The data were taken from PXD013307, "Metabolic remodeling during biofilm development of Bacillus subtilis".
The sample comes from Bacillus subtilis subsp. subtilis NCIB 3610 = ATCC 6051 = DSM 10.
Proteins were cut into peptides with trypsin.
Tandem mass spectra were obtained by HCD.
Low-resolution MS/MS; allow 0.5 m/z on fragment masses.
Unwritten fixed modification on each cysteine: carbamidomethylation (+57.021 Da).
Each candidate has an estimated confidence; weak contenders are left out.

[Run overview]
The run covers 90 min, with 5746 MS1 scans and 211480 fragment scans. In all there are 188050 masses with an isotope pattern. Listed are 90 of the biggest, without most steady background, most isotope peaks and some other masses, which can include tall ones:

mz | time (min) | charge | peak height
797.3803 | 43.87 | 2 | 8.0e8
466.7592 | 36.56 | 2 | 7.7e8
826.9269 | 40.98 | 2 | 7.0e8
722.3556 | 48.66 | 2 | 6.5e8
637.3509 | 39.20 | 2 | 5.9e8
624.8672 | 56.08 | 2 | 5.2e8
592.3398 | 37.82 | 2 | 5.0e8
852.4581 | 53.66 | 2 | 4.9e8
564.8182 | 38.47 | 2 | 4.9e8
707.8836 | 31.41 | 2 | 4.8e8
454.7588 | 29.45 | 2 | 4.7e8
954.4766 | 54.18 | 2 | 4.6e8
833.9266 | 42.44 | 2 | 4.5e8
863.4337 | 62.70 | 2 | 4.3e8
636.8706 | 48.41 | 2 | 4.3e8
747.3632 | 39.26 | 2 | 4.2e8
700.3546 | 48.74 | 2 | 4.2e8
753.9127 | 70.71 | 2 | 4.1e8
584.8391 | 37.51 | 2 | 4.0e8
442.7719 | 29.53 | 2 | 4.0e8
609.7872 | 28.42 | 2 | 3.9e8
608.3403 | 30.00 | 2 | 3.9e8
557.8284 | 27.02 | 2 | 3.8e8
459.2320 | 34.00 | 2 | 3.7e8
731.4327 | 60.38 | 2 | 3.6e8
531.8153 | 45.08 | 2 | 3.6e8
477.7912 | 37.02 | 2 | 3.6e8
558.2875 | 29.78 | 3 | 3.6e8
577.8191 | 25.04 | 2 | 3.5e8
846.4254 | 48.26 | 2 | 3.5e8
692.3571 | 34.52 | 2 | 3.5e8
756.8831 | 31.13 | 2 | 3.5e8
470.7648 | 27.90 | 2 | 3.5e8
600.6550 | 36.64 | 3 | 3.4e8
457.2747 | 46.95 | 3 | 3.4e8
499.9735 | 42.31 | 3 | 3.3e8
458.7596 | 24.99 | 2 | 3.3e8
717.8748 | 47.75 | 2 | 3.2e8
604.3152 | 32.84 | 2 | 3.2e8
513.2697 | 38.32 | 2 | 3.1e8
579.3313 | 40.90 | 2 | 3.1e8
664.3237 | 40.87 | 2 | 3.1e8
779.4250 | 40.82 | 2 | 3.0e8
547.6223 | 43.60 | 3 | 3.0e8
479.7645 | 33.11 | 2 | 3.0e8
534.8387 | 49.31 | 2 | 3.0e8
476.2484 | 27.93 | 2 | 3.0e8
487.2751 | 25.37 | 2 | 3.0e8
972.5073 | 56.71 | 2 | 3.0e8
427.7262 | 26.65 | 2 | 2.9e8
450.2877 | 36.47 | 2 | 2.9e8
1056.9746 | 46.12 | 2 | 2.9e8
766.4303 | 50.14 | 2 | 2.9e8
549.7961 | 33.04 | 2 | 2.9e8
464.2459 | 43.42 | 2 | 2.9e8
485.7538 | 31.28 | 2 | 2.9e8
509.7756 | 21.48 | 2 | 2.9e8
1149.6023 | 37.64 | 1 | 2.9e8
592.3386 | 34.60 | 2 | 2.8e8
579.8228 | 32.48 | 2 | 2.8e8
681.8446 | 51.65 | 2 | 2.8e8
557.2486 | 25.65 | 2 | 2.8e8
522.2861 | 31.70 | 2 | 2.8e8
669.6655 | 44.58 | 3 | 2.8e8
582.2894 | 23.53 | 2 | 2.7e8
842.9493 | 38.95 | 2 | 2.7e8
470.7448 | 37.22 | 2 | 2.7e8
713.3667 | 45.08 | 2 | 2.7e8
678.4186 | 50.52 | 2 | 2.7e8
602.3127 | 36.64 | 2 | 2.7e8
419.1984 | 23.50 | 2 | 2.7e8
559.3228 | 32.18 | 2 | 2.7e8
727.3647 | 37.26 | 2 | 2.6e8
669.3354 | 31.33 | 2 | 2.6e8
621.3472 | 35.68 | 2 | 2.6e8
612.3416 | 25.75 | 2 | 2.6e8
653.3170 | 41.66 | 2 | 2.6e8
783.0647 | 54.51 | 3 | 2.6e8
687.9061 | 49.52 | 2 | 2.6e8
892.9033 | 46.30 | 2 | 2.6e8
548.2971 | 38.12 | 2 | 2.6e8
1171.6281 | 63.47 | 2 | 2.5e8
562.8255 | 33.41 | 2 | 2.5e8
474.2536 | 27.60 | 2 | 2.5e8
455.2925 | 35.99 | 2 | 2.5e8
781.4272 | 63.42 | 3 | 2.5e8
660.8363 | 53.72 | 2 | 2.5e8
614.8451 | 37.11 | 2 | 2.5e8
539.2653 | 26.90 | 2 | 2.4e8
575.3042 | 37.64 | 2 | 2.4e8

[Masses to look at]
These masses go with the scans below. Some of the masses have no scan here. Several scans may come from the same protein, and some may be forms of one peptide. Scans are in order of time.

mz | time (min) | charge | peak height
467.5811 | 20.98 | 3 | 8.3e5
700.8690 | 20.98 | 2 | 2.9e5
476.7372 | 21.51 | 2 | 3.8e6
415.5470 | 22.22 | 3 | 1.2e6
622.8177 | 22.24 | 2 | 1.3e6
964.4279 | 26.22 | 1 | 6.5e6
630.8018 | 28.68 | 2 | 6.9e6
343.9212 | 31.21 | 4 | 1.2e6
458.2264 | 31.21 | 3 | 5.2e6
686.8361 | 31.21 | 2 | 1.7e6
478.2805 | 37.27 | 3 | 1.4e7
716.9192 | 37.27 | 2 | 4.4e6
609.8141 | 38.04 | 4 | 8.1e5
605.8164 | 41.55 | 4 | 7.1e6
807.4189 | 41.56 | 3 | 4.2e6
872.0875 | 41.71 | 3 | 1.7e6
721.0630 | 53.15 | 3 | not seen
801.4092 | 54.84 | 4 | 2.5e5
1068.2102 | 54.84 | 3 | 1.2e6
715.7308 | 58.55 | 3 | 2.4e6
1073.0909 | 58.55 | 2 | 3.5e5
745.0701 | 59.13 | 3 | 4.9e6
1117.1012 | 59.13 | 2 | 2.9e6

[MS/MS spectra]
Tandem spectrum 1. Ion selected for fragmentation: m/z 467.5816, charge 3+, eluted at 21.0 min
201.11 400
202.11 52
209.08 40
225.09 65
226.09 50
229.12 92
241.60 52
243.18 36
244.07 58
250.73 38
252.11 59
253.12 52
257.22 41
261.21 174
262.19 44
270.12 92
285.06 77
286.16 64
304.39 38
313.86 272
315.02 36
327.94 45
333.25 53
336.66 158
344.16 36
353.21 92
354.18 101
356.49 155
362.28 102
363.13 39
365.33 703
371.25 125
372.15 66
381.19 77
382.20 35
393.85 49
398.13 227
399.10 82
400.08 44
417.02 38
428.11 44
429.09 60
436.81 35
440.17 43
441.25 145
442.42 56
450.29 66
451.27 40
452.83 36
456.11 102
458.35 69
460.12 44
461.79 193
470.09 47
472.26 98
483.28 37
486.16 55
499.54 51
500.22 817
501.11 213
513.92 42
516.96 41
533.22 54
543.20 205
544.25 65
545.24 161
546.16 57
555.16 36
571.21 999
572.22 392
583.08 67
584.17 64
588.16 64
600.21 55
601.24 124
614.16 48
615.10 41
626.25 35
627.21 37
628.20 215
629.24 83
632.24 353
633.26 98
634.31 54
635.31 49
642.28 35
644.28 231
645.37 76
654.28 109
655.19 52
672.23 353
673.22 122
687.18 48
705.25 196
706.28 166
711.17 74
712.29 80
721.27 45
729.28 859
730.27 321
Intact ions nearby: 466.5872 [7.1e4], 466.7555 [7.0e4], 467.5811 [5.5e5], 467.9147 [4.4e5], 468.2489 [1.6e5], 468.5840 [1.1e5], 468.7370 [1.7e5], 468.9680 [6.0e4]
Fragment matches:
y2+ +NK 261.21
y3+ +H 398.13
y4+ +F 545.24
y5+ +S 632.24
y6+ +P 729.28
y6++ 365.33
b2+ +RL 270.12
b3+ +T 371.25
b4+ +E 500.22
b5+ +A 571.21
b6+ +T 672.23
b6++ 336.66
b11++ 628.20
y6-NH3+ 712.29
b3-H2O+ 353.21
b3-NH3+ 354.18
b6-H2O+ 654.28
a4+ 472.26
precursor-H2O+++ 461.79
y3+ isotope 399.10
b4+ isotope 501.11
y4+ isotope 546.16
b5+ isotope 572.22
y5+ isotope 633.26
b6-H2O+ isotope 655.19
b6+ isotope 673.22
y6+ isotope 730.27
ID: RLTEATPSFHNK
Match probability: 99%
From: Shikimate dehydrogenase (NADP(+)) (aroE, P54374)

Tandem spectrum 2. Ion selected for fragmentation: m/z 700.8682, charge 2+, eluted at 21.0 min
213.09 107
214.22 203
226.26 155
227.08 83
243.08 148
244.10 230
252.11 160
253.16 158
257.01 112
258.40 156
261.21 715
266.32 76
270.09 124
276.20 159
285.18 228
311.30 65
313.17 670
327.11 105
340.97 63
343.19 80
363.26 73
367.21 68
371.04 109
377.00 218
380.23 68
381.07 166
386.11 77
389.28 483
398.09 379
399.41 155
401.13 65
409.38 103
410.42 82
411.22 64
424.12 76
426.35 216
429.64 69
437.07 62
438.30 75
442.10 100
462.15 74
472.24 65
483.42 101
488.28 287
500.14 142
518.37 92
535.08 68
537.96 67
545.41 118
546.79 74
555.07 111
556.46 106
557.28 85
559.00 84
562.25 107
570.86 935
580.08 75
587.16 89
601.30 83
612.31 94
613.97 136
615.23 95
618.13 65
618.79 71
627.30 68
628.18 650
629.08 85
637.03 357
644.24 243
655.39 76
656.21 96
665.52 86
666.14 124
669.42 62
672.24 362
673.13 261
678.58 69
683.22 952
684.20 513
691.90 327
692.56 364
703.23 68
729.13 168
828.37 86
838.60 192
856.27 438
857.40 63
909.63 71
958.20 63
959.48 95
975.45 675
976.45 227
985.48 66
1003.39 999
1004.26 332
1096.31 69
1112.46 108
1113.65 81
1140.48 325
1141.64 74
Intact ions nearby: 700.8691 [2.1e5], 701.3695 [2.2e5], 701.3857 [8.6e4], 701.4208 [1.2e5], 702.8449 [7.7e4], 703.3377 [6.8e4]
The same neutral mass as scan 1, in a different charge state and at about the same time. The peaks in common include that scan's b2+, b3+, b4+, b6+, y2+, y3+ and y6+.
Fragment matches:
y2+ +NK 261.21
y3+ +H 398.09
y6+ +PSF 729.13
b2+ +RL 270.09
b3+ +T 371.04
b4+ +E 500.14
b6+ +AT 672.24
b8+ +PS 856.27
b9+ +F 1003.39
b10+ +H 1140.48
b10++ 570.86
y2-H2O+ 243.08
y3-NH3+ 381.07
b2-H2O+ 252.11
b9-H2O+ 985.48
a3+ 343.19
a4+ 472.24
a6+ 644.24
a8+ 828.37
a10+ 1112.46
precursor-H2O++ 691.90
precursor-NH3++ 692.56
b8+ isotope 857.40
b9+ isotope 1004.26
b10+ isotope 1141.64
ID: RLTEATPSFHNK
Match probability: 95%
From: Shikimate dehydrogenase (NADP(+)) (aroE, P54374)

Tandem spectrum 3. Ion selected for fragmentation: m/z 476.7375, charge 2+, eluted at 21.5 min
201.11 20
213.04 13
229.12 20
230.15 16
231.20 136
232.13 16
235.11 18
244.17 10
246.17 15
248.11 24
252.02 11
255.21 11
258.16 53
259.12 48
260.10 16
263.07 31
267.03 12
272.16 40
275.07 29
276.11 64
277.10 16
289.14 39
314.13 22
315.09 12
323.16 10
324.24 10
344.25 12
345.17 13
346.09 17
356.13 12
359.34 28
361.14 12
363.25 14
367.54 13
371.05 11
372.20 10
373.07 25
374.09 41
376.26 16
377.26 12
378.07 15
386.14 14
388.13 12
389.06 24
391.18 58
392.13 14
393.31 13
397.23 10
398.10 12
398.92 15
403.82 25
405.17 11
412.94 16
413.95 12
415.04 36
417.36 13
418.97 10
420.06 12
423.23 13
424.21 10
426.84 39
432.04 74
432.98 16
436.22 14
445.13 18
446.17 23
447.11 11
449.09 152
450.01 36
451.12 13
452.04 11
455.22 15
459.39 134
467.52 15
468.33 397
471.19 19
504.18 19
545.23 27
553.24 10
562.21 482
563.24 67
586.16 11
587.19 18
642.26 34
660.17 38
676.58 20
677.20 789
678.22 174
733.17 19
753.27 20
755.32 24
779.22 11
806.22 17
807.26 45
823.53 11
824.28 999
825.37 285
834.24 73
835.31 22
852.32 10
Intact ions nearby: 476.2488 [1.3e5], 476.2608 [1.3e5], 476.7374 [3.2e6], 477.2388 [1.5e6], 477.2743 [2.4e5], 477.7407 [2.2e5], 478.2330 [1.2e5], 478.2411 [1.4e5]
Fragment matches:
y2+ +NR 289.14
y3+ +C 449.09
y4+ +I 562.21
y5+ +D 677.20
y6+ +F 824.28
b2+ +KF 276.11
b3+ +D 391.18
y2-NH3+ 272.16
y3-NH3+ 432.04
y4-NH3+ 545.23
y5-NH3+ 660.17
y6-NH3+ 807.26
b2-H2O+ 258.16
b3-H2O+ 373.07
b3-NH3+ 374.09
a2+ 248.11
b3+ isotope 392.13
y3-NH3+ isotope 432.98
y3+ isotope 450.01
y4+ isotope 563.24
y5+ isotope 678.22
y6+ isotope 825.37
ID: KFDICNR
Match probability: 99%
From: Shikimate dehydrogenase (NADP(+)) (aroE, P54374)

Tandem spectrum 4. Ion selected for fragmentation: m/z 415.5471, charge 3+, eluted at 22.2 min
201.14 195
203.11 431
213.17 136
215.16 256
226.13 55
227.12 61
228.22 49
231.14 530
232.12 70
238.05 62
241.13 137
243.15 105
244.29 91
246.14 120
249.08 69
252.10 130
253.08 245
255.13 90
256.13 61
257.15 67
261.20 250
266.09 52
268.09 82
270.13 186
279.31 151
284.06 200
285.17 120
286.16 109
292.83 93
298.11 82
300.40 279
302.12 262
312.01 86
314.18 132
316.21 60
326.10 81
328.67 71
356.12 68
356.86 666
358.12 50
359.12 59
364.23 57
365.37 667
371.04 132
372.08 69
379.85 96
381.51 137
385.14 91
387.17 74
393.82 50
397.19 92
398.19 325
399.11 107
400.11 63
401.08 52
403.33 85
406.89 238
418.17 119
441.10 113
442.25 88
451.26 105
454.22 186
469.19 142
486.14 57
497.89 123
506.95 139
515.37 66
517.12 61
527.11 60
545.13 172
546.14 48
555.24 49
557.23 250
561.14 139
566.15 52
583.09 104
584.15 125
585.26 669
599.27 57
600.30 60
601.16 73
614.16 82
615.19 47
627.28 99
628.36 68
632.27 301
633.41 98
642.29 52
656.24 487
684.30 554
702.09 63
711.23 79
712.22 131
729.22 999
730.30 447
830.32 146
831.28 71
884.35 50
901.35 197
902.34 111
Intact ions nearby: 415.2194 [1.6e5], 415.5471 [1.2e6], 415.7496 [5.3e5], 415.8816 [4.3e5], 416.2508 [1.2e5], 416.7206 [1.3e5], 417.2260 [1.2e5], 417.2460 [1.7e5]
Compared with scan 2, this peptide measures about 156.10 Da lighter. Recurring here: scan 2's y2+, y3+ and y6+. Moved by the same mass: that scan's b3+ to 215.16 (b2+ here).
Fragment matches:
y2+ +NK 261.20
y3+ +H 398.19
y4+ +F 545.13
y5+ +S 632.27
y6+ +P 729.22
y6++ 365.37
y7+ +T 830.32
y8+ +A 901.35
y8++ 451.26
b2+ +LT 215.16
y2-H2O+ 243.15
b3-H2O+ 326.10
b4-H2O+ 397.19
a3+ 316.21
y3+ isotope 399.11
y4+ isotope 546.14
y5+ isotope 633.41
y6+ isotope 730.30
y7+ isotope 831.28
y8+ isotope 902.34
ID: LTEATPSFHNK
Match probability: 99%
From: Shikimate dehydrogenase (NADP(+)) (aroE, P54374)

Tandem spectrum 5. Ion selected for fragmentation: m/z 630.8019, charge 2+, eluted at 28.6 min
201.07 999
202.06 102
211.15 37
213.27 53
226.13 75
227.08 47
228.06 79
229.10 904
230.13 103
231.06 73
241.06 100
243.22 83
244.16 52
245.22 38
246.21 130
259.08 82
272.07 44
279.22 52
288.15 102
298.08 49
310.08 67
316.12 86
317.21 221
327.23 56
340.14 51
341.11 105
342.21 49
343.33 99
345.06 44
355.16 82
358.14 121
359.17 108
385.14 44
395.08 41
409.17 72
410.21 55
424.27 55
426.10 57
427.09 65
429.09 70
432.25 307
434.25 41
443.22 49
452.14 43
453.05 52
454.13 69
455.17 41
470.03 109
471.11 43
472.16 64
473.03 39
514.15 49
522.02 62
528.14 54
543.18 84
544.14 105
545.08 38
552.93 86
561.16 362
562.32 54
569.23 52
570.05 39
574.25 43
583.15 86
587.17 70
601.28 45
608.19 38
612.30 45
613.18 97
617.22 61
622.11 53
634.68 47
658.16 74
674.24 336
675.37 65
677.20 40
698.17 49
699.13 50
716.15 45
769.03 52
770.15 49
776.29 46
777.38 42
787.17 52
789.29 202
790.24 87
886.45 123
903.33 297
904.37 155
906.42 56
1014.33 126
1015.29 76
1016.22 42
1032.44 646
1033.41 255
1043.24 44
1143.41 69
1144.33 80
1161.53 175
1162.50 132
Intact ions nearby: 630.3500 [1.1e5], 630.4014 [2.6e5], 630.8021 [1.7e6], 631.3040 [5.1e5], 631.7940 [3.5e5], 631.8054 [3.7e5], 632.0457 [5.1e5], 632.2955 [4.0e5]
Fragment matches:
y2+ +VK 246.21
y3+ +A 317.21
y4+ +D 432.25
y5+ +E 561.16
y6+ +L 674.24
y7+ +D 789.29
y8+ +N 903.33
y9+ +E 1032.44
y10+ +E 1161.53
b2+ +VE 229.10
b3+ +E 358.14
b4+ +N 472.16
b5+ +D 587.17
y5-H2O+ 543.18
y8-NH3+ 886.45
y10-H2O+ 1143.41
b2-H2O+ 211.15
b3-H2O+ 340.14
b3-NH3+ 341.11
b4-H2O+ 454.13
b5-H2O+ 569.23
a2+ 201.07
y5+ isotope 562.32
y6+ isotope 675.37
y7+ isotope 790.24
y8+ isotope 904.37
y9+ isotope 1033.41
y10+ isotope 1162.50
ID: VEENDLEDAVK
Match probability: 99%
From: Shikimate dehydrogenase (NADP(+)) (aroE, P54374)

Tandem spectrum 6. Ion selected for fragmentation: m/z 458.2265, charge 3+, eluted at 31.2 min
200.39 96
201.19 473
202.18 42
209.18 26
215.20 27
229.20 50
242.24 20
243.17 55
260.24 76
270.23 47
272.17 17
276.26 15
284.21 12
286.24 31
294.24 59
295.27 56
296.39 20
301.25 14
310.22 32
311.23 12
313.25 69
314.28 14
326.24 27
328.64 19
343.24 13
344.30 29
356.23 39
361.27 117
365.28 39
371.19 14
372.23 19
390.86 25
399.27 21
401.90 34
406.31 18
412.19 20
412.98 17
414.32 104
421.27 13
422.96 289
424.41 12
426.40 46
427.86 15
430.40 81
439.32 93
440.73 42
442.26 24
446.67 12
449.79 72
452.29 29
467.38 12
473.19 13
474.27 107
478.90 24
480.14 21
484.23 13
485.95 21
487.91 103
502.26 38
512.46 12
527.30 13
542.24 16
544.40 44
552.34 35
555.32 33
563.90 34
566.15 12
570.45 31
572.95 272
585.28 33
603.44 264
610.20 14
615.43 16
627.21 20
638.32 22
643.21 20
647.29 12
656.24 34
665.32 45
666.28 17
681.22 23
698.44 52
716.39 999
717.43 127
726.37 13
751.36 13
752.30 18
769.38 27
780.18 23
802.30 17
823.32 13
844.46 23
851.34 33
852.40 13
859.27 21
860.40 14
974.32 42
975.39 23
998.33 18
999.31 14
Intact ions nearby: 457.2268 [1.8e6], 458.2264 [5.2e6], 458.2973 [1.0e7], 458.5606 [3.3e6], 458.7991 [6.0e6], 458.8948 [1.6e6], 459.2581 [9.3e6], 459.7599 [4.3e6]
Fragment matches:
y2+ +FK 294.24
y3+ +A 365.28
y4+ +H 502.26
y5+ +Y 665.32
y6++ +H 401.90
y7++ +G 430.40
y8++ +D 487.91
y9++ +L 544.40
y10++ +G 572.95
b2+ +DL 229.20
b4+ +GL 399.27
b4++ 200.39
a2+ 201.19
y11-H2O+++ or y11-NH3+++ 414.32
y5+ isotope 666.28
ID: DLGLDGHYHAFK
Match probability: 99%
From: Shikimate dehydrogenase (NADP(+)) (aroE, P54374)

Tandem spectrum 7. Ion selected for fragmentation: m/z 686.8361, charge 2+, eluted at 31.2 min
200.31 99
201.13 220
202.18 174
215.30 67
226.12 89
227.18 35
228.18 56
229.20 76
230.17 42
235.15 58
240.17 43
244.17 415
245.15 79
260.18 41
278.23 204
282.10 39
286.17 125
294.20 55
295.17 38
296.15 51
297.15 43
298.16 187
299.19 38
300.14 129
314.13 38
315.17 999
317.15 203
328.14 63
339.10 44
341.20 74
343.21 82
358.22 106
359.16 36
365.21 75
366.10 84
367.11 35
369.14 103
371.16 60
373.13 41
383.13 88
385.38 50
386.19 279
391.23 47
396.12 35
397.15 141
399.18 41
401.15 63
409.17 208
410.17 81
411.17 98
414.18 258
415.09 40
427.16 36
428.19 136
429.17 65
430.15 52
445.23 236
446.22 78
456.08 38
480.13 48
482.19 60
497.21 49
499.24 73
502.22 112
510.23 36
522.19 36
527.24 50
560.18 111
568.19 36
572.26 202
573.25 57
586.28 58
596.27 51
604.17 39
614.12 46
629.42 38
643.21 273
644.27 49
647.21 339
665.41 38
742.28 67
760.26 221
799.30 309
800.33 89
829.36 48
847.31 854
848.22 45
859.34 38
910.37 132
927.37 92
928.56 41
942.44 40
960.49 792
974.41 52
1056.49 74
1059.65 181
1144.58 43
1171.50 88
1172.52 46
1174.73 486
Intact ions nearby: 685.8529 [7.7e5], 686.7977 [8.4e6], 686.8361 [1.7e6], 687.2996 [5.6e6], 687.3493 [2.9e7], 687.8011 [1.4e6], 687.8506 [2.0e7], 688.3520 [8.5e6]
The same neutral mass as scan 6, at another charge and at about the same time. Recurring here: that scan's b2+, b4+, y2+, y3+, y4+ and y5+.
Fragment matches:
y2+ +FK 294.20
y3+ +A 365.21
y4+ +H 502.22
y5+ +Y 665.41
y7+ +GH 859.34
y8+ +D 974.41
y10+ +GL 1144.58
b2+ +DL 229.20
b3+ +G 286.17
b4+ +L 399.18
y5-H2O+ 647.21
a2+ 201.13
a4+ 371.16
ID: DLGLDGHYHAFK
Match probability: 90%
From: Shikimate dehydrogenase (NADP(+)) (aroE, P54374)

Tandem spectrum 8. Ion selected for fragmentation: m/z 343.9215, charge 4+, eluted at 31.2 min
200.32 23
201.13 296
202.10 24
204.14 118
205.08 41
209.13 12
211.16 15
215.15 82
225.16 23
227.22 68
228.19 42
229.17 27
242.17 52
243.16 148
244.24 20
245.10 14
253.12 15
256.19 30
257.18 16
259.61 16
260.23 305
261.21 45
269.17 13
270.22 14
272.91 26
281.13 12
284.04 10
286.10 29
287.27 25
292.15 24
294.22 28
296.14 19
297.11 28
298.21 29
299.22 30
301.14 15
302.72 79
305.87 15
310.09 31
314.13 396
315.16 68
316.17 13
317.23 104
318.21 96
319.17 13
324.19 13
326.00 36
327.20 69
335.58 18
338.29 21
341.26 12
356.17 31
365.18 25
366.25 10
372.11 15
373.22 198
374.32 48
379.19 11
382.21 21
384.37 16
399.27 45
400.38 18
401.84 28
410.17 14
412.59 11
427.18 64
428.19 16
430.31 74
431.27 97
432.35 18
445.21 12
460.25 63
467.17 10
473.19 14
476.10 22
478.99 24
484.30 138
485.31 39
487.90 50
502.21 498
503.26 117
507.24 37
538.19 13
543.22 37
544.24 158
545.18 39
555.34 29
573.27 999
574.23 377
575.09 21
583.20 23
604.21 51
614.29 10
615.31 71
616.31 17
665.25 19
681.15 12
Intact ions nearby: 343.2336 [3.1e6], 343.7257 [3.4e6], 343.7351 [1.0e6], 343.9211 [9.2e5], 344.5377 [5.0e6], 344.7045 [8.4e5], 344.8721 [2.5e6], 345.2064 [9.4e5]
The same neutral mass as scan 7, at another charge and at about the same time. Shared peaks include scan 7's b4+, y2+, y3+ and y4+.
Fragment matches:
y2+ +FK 294.22
y3+ +A 365.18
y4+ +H 502.21
y9++ 544.24
y10++ +G 573.27
b4+ 399.27
y4-H2O+ 484.30
a2+ 201.13
y4+ isotope 503.26
ID: DLGLDGHYHAFK
Match probability: 99%
From: Shikimate dehydrogenase (NADP(+)) (aroE, P54374)

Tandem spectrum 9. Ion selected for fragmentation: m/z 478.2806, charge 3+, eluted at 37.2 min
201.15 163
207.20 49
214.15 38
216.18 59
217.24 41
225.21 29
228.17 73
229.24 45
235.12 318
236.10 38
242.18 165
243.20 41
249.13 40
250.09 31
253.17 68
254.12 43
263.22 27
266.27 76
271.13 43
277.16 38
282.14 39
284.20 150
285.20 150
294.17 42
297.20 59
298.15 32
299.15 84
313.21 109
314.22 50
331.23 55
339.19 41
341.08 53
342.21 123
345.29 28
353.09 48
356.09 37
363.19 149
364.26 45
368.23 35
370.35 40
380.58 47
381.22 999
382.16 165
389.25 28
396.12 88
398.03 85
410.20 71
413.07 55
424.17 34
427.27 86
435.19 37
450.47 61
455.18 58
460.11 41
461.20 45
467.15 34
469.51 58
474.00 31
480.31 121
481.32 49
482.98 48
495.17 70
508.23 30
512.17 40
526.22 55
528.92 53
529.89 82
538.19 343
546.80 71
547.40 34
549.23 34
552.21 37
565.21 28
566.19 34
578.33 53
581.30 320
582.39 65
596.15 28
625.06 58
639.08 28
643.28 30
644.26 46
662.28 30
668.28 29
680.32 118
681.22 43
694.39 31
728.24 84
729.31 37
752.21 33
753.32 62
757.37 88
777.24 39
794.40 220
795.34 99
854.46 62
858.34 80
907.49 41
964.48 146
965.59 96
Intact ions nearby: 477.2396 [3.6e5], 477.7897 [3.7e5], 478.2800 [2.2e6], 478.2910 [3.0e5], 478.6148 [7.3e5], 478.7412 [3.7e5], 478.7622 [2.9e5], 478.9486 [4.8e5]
Fragment matches:
y2+ +HK 284.20
y3+ +P 381.22
y4+ +V 480.31
y5+ +T 581.30
y6+ +V 680.32
y7+ +N 794.40
y8+ +I 907.49
y9+ +G 964.48
y10++ +Q 546.80
b3+ +ALG 242.18
b5++ +VQ 235.12
b6+ +G 526.22
b8+ +IN 753.32
y3-H2O+ 363.19
b6-H2O+ 508.23
a3+ 214.15
a4+ 313.21
y7++ or y11+++ 398.03
y3+ isotope 382.16
y4+ isotope 481.32
y5+ isotope 582.39
y6+ isotope 681.22
y7+ isotope 795.34
y9+ isotope 965.59
ID: ALGVQGINVTVPHK
Match probability: 99%
From: Shikimate dehydrogenase (NADP(+)) (aroE, P54374)

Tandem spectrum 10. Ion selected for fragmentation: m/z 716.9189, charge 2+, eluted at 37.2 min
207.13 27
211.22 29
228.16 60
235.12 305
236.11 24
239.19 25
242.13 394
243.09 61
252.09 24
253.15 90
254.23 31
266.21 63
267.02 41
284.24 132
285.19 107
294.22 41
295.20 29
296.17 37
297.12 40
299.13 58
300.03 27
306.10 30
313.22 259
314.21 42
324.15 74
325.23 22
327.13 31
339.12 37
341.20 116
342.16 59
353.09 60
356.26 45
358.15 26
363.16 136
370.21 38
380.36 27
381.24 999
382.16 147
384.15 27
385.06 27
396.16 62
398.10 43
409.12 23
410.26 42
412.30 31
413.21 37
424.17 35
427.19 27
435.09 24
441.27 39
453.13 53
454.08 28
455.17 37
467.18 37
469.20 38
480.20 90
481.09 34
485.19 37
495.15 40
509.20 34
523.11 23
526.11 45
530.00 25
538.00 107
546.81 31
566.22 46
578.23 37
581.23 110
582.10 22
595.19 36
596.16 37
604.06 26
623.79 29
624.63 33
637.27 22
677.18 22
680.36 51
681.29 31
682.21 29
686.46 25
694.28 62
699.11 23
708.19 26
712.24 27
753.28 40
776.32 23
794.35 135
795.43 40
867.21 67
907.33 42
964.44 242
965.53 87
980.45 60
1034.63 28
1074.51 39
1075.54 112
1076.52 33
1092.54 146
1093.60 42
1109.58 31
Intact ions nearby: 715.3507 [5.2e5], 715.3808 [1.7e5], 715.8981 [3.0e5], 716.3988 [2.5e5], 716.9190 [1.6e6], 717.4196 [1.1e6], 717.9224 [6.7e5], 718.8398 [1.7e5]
Same neutral mass as scan 9, at another charge and at about the same time. The peaks in common include scan 9's b8+, y2+, y3+, y4+, y5+, y6+, y7+ and y9+.
Fragment matches:
y2+ +HK 284.24
y3+ +P 381.24
y4+ +V 480.20
y5+ +T 581.23
y6+ +V 680.36
y7+ +N 794.35
y9+ +GI 964.44
y10+ +Q 1092.54
b3+ +ALG 242.13
b4+ +V 341.20
b5+ +Q 469.20
b8+ +GIN 753.28
y3-H2O+ 363.16
y10-H2O+ 1074.51
y10-NH3+ 1075.54
y10-H2O++ 538.00
b6-NH3+ 509.20
b11-H2O+ 1034.63
a4+ 313.22
a5+ 441.27
y3+ isotope 382.16
y4+ isotope 481.09
y5+ isotope 582.10
y7+ isotope 795.43
y9+ isotope 965.53
y10-NH3+ isotope 1076.52
y10+ isotope 1093.60
ID: ALGVQGINVTVPHK
Match probability: 99%
From: Shikimate dehydrogenase (NADP(+)) (aroE, P54374)

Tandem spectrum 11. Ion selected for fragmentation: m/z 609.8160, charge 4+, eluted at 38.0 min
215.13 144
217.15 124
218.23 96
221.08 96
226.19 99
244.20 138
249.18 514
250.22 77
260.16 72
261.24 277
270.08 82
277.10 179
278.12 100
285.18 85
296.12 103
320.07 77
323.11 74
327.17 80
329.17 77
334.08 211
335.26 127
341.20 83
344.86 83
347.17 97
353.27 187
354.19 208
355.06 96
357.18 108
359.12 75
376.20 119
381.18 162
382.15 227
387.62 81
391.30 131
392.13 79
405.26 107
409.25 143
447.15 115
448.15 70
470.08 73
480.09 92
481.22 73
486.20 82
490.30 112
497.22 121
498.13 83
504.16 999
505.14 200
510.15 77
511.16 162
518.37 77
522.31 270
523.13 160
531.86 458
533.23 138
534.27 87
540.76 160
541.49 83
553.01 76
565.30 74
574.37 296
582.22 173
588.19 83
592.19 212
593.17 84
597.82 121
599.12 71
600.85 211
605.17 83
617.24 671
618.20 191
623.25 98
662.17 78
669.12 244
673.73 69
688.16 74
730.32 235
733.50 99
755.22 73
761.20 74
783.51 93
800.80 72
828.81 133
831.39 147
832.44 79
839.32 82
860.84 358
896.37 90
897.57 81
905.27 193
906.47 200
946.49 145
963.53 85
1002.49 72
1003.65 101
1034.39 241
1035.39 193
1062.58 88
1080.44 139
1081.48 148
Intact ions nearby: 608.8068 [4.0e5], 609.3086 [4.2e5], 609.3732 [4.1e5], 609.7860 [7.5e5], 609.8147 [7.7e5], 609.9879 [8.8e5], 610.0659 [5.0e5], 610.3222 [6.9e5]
Fragment matches:
y2+ +LK 260.16
y3+ +S 347.17
y5+ +NA 531.86
y10+ 1081.48
y14++ 755.22
y14+++ 504.16
y16++ +PI 860.84
y19++ +IGN 1002.49
b2+ +LY 277.10
b3+ +G 334.08
y3-H2O+ 329.17
b15-H2O++ 761.20
a2+ 249.18
ID: LYGVIGNPIGHSM[+15.9949]SPDIHNASLK
Match probability: 99%
From: Shikimate dehydrogenase (NADP(+)) (aroE, P54374)

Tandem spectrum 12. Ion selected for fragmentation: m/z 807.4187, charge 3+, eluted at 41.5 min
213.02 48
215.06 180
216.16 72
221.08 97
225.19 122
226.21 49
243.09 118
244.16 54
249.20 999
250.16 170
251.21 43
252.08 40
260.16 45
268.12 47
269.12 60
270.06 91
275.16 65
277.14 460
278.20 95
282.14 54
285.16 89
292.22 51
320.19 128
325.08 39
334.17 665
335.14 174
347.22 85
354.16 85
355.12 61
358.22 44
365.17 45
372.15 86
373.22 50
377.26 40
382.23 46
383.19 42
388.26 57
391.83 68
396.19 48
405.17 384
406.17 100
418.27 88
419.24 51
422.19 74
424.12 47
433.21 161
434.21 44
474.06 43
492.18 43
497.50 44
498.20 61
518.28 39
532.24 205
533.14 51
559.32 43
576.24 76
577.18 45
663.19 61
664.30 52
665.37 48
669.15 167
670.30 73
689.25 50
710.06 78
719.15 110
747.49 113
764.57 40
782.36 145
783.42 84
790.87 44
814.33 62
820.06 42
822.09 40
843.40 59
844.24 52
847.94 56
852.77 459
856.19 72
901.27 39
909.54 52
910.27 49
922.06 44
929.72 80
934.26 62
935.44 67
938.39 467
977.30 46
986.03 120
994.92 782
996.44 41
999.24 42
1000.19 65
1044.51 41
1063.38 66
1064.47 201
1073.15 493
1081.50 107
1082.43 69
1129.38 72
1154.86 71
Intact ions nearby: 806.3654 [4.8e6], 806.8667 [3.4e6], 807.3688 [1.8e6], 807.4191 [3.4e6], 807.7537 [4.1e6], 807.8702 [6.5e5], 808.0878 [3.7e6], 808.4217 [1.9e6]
Compared with scan 11, the neutral mass is about 16.00 Da lighter. The peaks in common include scan 11's b2+, b3+, y2+, y3+, y5+ and y10+. Moved by the same mass, divided by the ion's charge: scan 11's y14++ to 747.49, y16++ to 852.77, y19++ to 994.92.
Fragment matches:
y2+ +LK 260.16
y3+ +S 347.22
y4+ +A 418.27
y5+ +N 532.24
y7+ +IH 782.36
y10+ +SPD 1081.50
y13++ +HSM 719.15
y14++ +G 747.49
y16++ +PI 852.77
y18++ +GN 938.39
y19++ +I 994.92
b2+ +LY 277.14
b3+ +G 334.17
b4+ +V 433.21
b8+ 814.33
y2-NH3+ 243.09
y10-NH3+ 1064.47
a2+ 249.20
y11+++ or a4+ 405.17
b4+ isotope 434.21
y5+ isotope 533.14
y7+ isotope 783.42
y10+ isotope 1082.43
ID: LYGVIGNPIGHSMSPDIHNASLK
Match probability: 99%
From: Shikimate dehydrogenase (NADP(+)) (aroE, P54374)

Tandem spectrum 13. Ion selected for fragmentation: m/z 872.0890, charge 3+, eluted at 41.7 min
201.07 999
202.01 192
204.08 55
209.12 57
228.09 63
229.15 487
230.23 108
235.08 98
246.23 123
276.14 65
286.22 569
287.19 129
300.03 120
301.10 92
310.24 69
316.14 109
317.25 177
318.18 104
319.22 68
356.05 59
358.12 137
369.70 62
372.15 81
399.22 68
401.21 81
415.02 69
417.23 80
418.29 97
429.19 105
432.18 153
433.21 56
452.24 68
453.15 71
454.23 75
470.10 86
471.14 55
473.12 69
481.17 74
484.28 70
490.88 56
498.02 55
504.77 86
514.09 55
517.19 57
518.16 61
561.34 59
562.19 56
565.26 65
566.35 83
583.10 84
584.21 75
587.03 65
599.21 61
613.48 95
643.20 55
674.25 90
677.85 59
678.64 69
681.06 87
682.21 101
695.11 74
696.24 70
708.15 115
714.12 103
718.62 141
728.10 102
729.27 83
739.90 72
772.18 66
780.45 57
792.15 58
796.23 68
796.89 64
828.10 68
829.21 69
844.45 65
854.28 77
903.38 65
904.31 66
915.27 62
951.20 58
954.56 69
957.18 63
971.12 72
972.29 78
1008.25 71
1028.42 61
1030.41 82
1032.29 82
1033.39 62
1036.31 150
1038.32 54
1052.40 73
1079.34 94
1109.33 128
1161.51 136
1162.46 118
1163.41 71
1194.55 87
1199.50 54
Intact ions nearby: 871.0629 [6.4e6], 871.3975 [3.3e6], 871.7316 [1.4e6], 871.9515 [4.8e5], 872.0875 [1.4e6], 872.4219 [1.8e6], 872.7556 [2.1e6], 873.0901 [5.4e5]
Compared with scan 7, the neutral mass is about 1241.59 Da heavier. Shared peaks include that scan's b2+, b3+ and b4+.
Fragment matches:
y2+ +VK 246.23
y3+ +A 317.25
y4+ +D 432.18
y5+ +E 561.34
y6+ +L 674.25
y8+ +ND 903.38
y10+ +EE 1161.51
y17+++ 682.21
b2+ +DL 229.15
b3+ +G 286.22
b4+ +L 399.22
b9++ 504.77
b12++ +AFK 677.85
b17++ 971.12
b13-H2O++ 718.62
a2+ 201.07
y4+ isotope 433.21
y10+ isotope 1162.46
ID: DLGLDGHYHAFKVEENDLEDAVK
Match probability: 99%
From: Shikimate dehydrogenase (NADP(+)) (aroE, P54374)

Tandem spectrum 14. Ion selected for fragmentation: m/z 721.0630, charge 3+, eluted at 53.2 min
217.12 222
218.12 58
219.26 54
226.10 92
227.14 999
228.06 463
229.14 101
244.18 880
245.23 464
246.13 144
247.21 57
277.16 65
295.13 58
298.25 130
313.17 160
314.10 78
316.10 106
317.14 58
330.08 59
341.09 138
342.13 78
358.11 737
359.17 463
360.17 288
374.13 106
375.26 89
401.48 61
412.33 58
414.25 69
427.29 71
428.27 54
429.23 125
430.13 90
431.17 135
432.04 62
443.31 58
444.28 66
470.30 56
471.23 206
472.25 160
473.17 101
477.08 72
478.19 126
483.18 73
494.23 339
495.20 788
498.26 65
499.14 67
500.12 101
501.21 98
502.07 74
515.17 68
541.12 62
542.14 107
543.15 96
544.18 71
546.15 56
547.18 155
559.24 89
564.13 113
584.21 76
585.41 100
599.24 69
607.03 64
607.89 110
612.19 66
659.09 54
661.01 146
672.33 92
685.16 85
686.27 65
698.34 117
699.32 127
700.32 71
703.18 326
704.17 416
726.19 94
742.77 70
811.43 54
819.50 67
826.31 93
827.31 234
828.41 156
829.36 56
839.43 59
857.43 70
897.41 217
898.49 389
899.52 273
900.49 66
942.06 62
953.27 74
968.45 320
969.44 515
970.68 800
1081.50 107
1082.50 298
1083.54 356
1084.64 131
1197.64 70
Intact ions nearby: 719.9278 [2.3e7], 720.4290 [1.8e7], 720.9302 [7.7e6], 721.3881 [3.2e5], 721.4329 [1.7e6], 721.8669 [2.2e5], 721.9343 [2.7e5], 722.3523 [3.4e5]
Fragment matches:
y4+ 374.13
y5+ +G 431.17
y7+ +GA 559.24
y8+ +I 672.33
y9+ +M[+15.9949] 819.50
b10+ 1082.50
y5-NH3+ 414.25
b10++ or y7-NH3+ 542.14
ID: VLDKPISELSFLM[+15.9949]IGAGGAAR
Match probability: 90%
From: Shikimate dehydrogenase (NADP(+)) (aroE, P54374)

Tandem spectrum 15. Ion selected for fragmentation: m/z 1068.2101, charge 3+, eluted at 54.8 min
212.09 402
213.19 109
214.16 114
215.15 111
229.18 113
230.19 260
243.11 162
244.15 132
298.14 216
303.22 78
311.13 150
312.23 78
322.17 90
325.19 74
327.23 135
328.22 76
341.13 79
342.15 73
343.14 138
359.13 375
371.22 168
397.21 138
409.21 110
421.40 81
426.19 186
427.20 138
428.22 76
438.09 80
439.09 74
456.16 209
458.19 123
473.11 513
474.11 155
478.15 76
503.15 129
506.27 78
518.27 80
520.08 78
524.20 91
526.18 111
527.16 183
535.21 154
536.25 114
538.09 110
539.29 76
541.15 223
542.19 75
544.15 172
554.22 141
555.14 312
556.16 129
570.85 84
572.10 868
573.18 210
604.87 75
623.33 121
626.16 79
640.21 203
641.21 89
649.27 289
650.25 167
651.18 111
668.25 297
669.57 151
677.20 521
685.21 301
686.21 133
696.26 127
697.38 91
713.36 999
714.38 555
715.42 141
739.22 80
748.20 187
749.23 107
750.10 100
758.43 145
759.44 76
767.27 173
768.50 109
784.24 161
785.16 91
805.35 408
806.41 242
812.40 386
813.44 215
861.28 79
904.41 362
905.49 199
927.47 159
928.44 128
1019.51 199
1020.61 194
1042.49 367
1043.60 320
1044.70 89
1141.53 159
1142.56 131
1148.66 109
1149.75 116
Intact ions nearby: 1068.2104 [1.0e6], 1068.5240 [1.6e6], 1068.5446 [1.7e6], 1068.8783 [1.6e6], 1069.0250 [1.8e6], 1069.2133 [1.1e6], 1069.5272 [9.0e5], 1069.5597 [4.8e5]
Fragment matches:
y2+ +QR 303.22
y4+ +SL 503.15
y6+ +PL 713.36
y7+ +V 812.40
y8+ +D 927.47
y9+ +D 1042.49
y10+ +V 1141.53
b2+ +LE 243.11
b3+ +Q 371.22
b5+ +YD 649.27
b5++ 325.19
b6+ +V 748.20
b7+ +I 861.28
a3+ 343.14
a4+ 506.27
y6+ isotope 714.38
b6+ isotope 749.23
y7+ isotope 813.44
y10+ isotope 1142.56
ID: LEQYDVIIHTTSVGMYPNVDDVPLSLQR
Match probability: 99%
From: Shikimate dehydrogenase (NADP(+)) (aroE, P54374)

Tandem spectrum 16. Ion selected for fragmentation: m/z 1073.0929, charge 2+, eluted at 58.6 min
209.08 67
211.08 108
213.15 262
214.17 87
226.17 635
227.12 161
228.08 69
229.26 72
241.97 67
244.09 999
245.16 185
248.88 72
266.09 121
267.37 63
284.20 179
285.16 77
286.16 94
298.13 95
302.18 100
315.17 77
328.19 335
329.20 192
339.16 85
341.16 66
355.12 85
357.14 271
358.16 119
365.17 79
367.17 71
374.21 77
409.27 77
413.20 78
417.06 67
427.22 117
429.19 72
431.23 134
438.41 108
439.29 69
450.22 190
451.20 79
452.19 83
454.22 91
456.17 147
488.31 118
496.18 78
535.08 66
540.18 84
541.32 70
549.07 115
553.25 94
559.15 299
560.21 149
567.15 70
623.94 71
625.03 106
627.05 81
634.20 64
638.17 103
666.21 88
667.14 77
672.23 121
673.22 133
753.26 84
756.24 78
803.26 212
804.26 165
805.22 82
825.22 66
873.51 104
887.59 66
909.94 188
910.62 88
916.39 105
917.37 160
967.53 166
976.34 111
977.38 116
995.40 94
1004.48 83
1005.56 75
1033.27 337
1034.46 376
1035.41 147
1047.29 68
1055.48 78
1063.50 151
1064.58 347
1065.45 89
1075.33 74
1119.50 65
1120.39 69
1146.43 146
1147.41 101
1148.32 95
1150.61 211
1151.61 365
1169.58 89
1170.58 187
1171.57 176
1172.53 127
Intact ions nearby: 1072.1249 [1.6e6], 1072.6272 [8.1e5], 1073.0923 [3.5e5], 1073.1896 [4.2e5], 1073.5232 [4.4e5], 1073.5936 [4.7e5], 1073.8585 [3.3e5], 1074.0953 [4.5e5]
Compared with scan 14, this peptide measures about 16.00 Da lighter. Shared peaks include that scan's y4+, y5+ and y7+. Shifted by that mass: that scan's y9+ to 803.26.
Fragment matches:
y4+ 374.21
y5+ +G 431.23
y7+ +GA 559.15
y9+ +MI 803.26
y10+ +L 916.39
y11+ +F 1063.50
y12+ +S 1150.61
b2+ +VL 213.15
b3+ +D 328.19
b4+ +K 456.17
b5+ +P 553.25
b9+ 995.40
y4-NH3+ 357.14
y5-H2O+ 413.20
a9+ 967.53
y7+ isotope 560.21
ID: VLDKPISELSFLMIGAGGAAR
Match probability: 99%
From: Shikimate dehydrogenase (NADP(+)) (aroE, P54374)

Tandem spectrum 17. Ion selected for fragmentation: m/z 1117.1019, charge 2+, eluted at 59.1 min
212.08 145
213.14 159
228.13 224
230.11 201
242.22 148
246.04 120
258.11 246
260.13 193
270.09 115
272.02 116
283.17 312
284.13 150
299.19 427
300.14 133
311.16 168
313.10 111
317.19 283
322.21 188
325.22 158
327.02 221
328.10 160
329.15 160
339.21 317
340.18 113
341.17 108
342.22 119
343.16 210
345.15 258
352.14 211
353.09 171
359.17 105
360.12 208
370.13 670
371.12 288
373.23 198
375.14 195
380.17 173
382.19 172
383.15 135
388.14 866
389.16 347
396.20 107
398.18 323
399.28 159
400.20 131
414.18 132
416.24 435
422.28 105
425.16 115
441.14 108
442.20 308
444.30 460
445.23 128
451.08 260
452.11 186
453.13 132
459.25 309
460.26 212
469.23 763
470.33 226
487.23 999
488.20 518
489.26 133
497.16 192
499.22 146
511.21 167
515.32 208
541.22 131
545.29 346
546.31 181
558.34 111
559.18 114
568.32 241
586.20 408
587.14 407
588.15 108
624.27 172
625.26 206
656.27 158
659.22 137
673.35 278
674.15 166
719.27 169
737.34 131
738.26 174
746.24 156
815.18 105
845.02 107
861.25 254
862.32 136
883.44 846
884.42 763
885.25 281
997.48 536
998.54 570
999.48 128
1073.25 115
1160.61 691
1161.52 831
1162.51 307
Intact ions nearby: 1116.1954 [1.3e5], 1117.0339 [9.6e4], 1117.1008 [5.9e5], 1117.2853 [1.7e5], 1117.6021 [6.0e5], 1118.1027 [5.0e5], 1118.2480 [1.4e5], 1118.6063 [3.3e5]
Fragment matches:
y2+ +LK 260.13
y3+ +L 373.23
y4+ +A 444.30
y5+ +T 545.29
y6+ +Q 673.35
y8+ +PI 883.44
y9+ +N 997.48
y10+ +Y 1160.61
b3+ +AAS 230.11
b4+ +S 317.19
b5+ +A 388.14
b6+ +V 487.23
b7+ +V 586.20
b8+ +C 746.24
b9+ +D 861.25
b3-H2O+ 212.08
b5-H2O+ 370.13
b6-H2O+ 469.23
b7-H2O+ 568.32
a5+ 360.12
a6+ 459.25
a7+ 558.34
y4+ isotope 445.23
b6-H2O+ isotope 470.33
b9+ isotope 862.32
ID: AASSAVVCDIVYNPIQTALLK
Match probability: 99%
From: Shikimate dehydrogenase (NADP(+)) (aroE, P54374)

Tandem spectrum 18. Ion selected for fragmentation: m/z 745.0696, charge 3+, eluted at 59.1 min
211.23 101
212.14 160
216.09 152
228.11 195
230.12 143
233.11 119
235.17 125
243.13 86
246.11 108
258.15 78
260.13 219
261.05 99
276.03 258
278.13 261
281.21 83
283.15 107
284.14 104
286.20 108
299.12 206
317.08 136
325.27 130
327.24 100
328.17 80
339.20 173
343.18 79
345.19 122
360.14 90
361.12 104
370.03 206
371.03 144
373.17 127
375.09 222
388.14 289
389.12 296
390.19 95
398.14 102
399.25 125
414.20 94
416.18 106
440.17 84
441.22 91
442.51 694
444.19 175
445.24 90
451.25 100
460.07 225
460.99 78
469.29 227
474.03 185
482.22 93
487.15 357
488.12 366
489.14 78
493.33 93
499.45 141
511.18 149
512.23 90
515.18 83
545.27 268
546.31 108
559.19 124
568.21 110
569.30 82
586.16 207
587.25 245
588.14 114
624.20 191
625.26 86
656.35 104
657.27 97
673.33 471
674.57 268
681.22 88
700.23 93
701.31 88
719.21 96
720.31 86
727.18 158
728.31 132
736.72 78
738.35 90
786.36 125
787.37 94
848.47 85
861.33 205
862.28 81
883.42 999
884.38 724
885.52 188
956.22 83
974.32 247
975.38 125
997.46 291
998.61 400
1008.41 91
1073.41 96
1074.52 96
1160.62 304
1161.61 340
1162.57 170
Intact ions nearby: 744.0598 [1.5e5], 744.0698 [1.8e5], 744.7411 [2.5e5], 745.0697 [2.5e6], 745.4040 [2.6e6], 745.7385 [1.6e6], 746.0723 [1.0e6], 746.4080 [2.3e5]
The same neutral mass as scan 17, in a different charge state and at about the same time. The peaks in common include scan 17's y2+, y3+, y4+, y5+, y6+, y8+, y9+ and y10+.
Fragment matches:
y2+ +LK 260.13
y3+ +L 373.17
y4+ +A 444.19
y5+ +T 545.27
y6+ +Q 673.33
y7+ +I 786.36
y8+ +P 883.42
y8++ 442.51
y9+ +N 997.46
y10+ +Y 1160.62
b4+ 317.08
b5+ +A 388.14
b6+ +V 487.15
b7+ +V 586.16
b9+ +CD 861.33
b10+ +I 974.32
b10++ 488.12
b11+ +V 1073.41
y2-NH3+ 243.13
y6-NH3+ 656.35
b7-H2O+ 568.21
a5+ 360.14
y5+ isotope 546.31
b9+ isotope 862.28
y8+ isotope 884.38
b10+ isotope 975.38
ID: AASSAVVCDIVYNPIQTALLK
Match probability: 99%
From: Shikimate dehydrogenase (NADP(+)) (aroE, P54374)

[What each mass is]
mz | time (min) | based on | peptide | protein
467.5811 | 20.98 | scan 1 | RLTEATPSFHNK | aroE
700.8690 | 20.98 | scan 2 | RLTEATPSFHNK | aroE
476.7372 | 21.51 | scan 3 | KFDICNR | aroE
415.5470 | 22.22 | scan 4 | LTEATPSFHNK | aroE
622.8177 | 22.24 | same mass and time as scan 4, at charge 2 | LTEATPSFHNK | aroE
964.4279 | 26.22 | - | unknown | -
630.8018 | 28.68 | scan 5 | VEENDLEDAVK | aroE
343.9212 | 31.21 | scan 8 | DLGLDGHYHAFK | aroE
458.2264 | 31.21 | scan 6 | DLGLDGHYHAFK | aroE
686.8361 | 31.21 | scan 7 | DLGLDGHYHAFK | aroE
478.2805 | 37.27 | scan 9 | ALGVQGINVTVPHK | aroE
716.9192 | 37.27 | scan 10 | ALGVQGINVTVPHK | aroE
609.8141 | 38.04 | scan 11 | LYGVIGNPIGHSM[+15.9949]SPDIHNASLK | aroE
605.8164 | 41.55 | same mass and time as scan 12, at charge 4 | LYGVIGNPIGHSMSPDIHNASLK | aroE
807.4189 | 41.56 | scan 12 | LYGVIGNPIGHSMSPDIHNASLK | aroE
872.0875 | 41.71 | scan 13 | DLGLDGHYHAFKVEENDLEDAVK | aroE
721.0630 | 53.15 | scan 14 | VLDKPISELSFLM[+15.9949]IGAGGAAR | aroE
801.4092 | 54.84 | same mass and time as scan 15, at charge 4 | LEQYDVIIHTTSVGMYPNVDDVPLSLQR | aroE
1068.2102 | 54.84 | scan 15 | LEQYDVIIHTTSVGMYPNVDDVPLSLQR | aroE
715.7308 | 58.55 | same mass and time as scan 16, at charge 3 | VLDKPISELSFLMIGAGGAAR | aroE
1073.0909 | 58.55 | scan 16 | VLDKPISELSFLMIGAGGAAR | aroE
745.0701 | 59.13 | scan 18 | AASSAVVCDIVYNPIQTALLK | aroE
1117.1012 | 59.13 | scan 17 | AASSAVVCDIVYNPIQTALLK | aroE

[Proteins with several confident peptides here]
- Scans 1, 2, 3, 4, 5, 6, 7, 8, 9, 10, 11, 12, 13, 14, 15, 16, 17 and 18: 11 peptides of Shikimate dehydrogenase (NADP(+)) (aroE, P54374). These scans cover residues 4-49, 53-66, 113-133, 146-152, 159-170 and 182-230 of its 280 residues.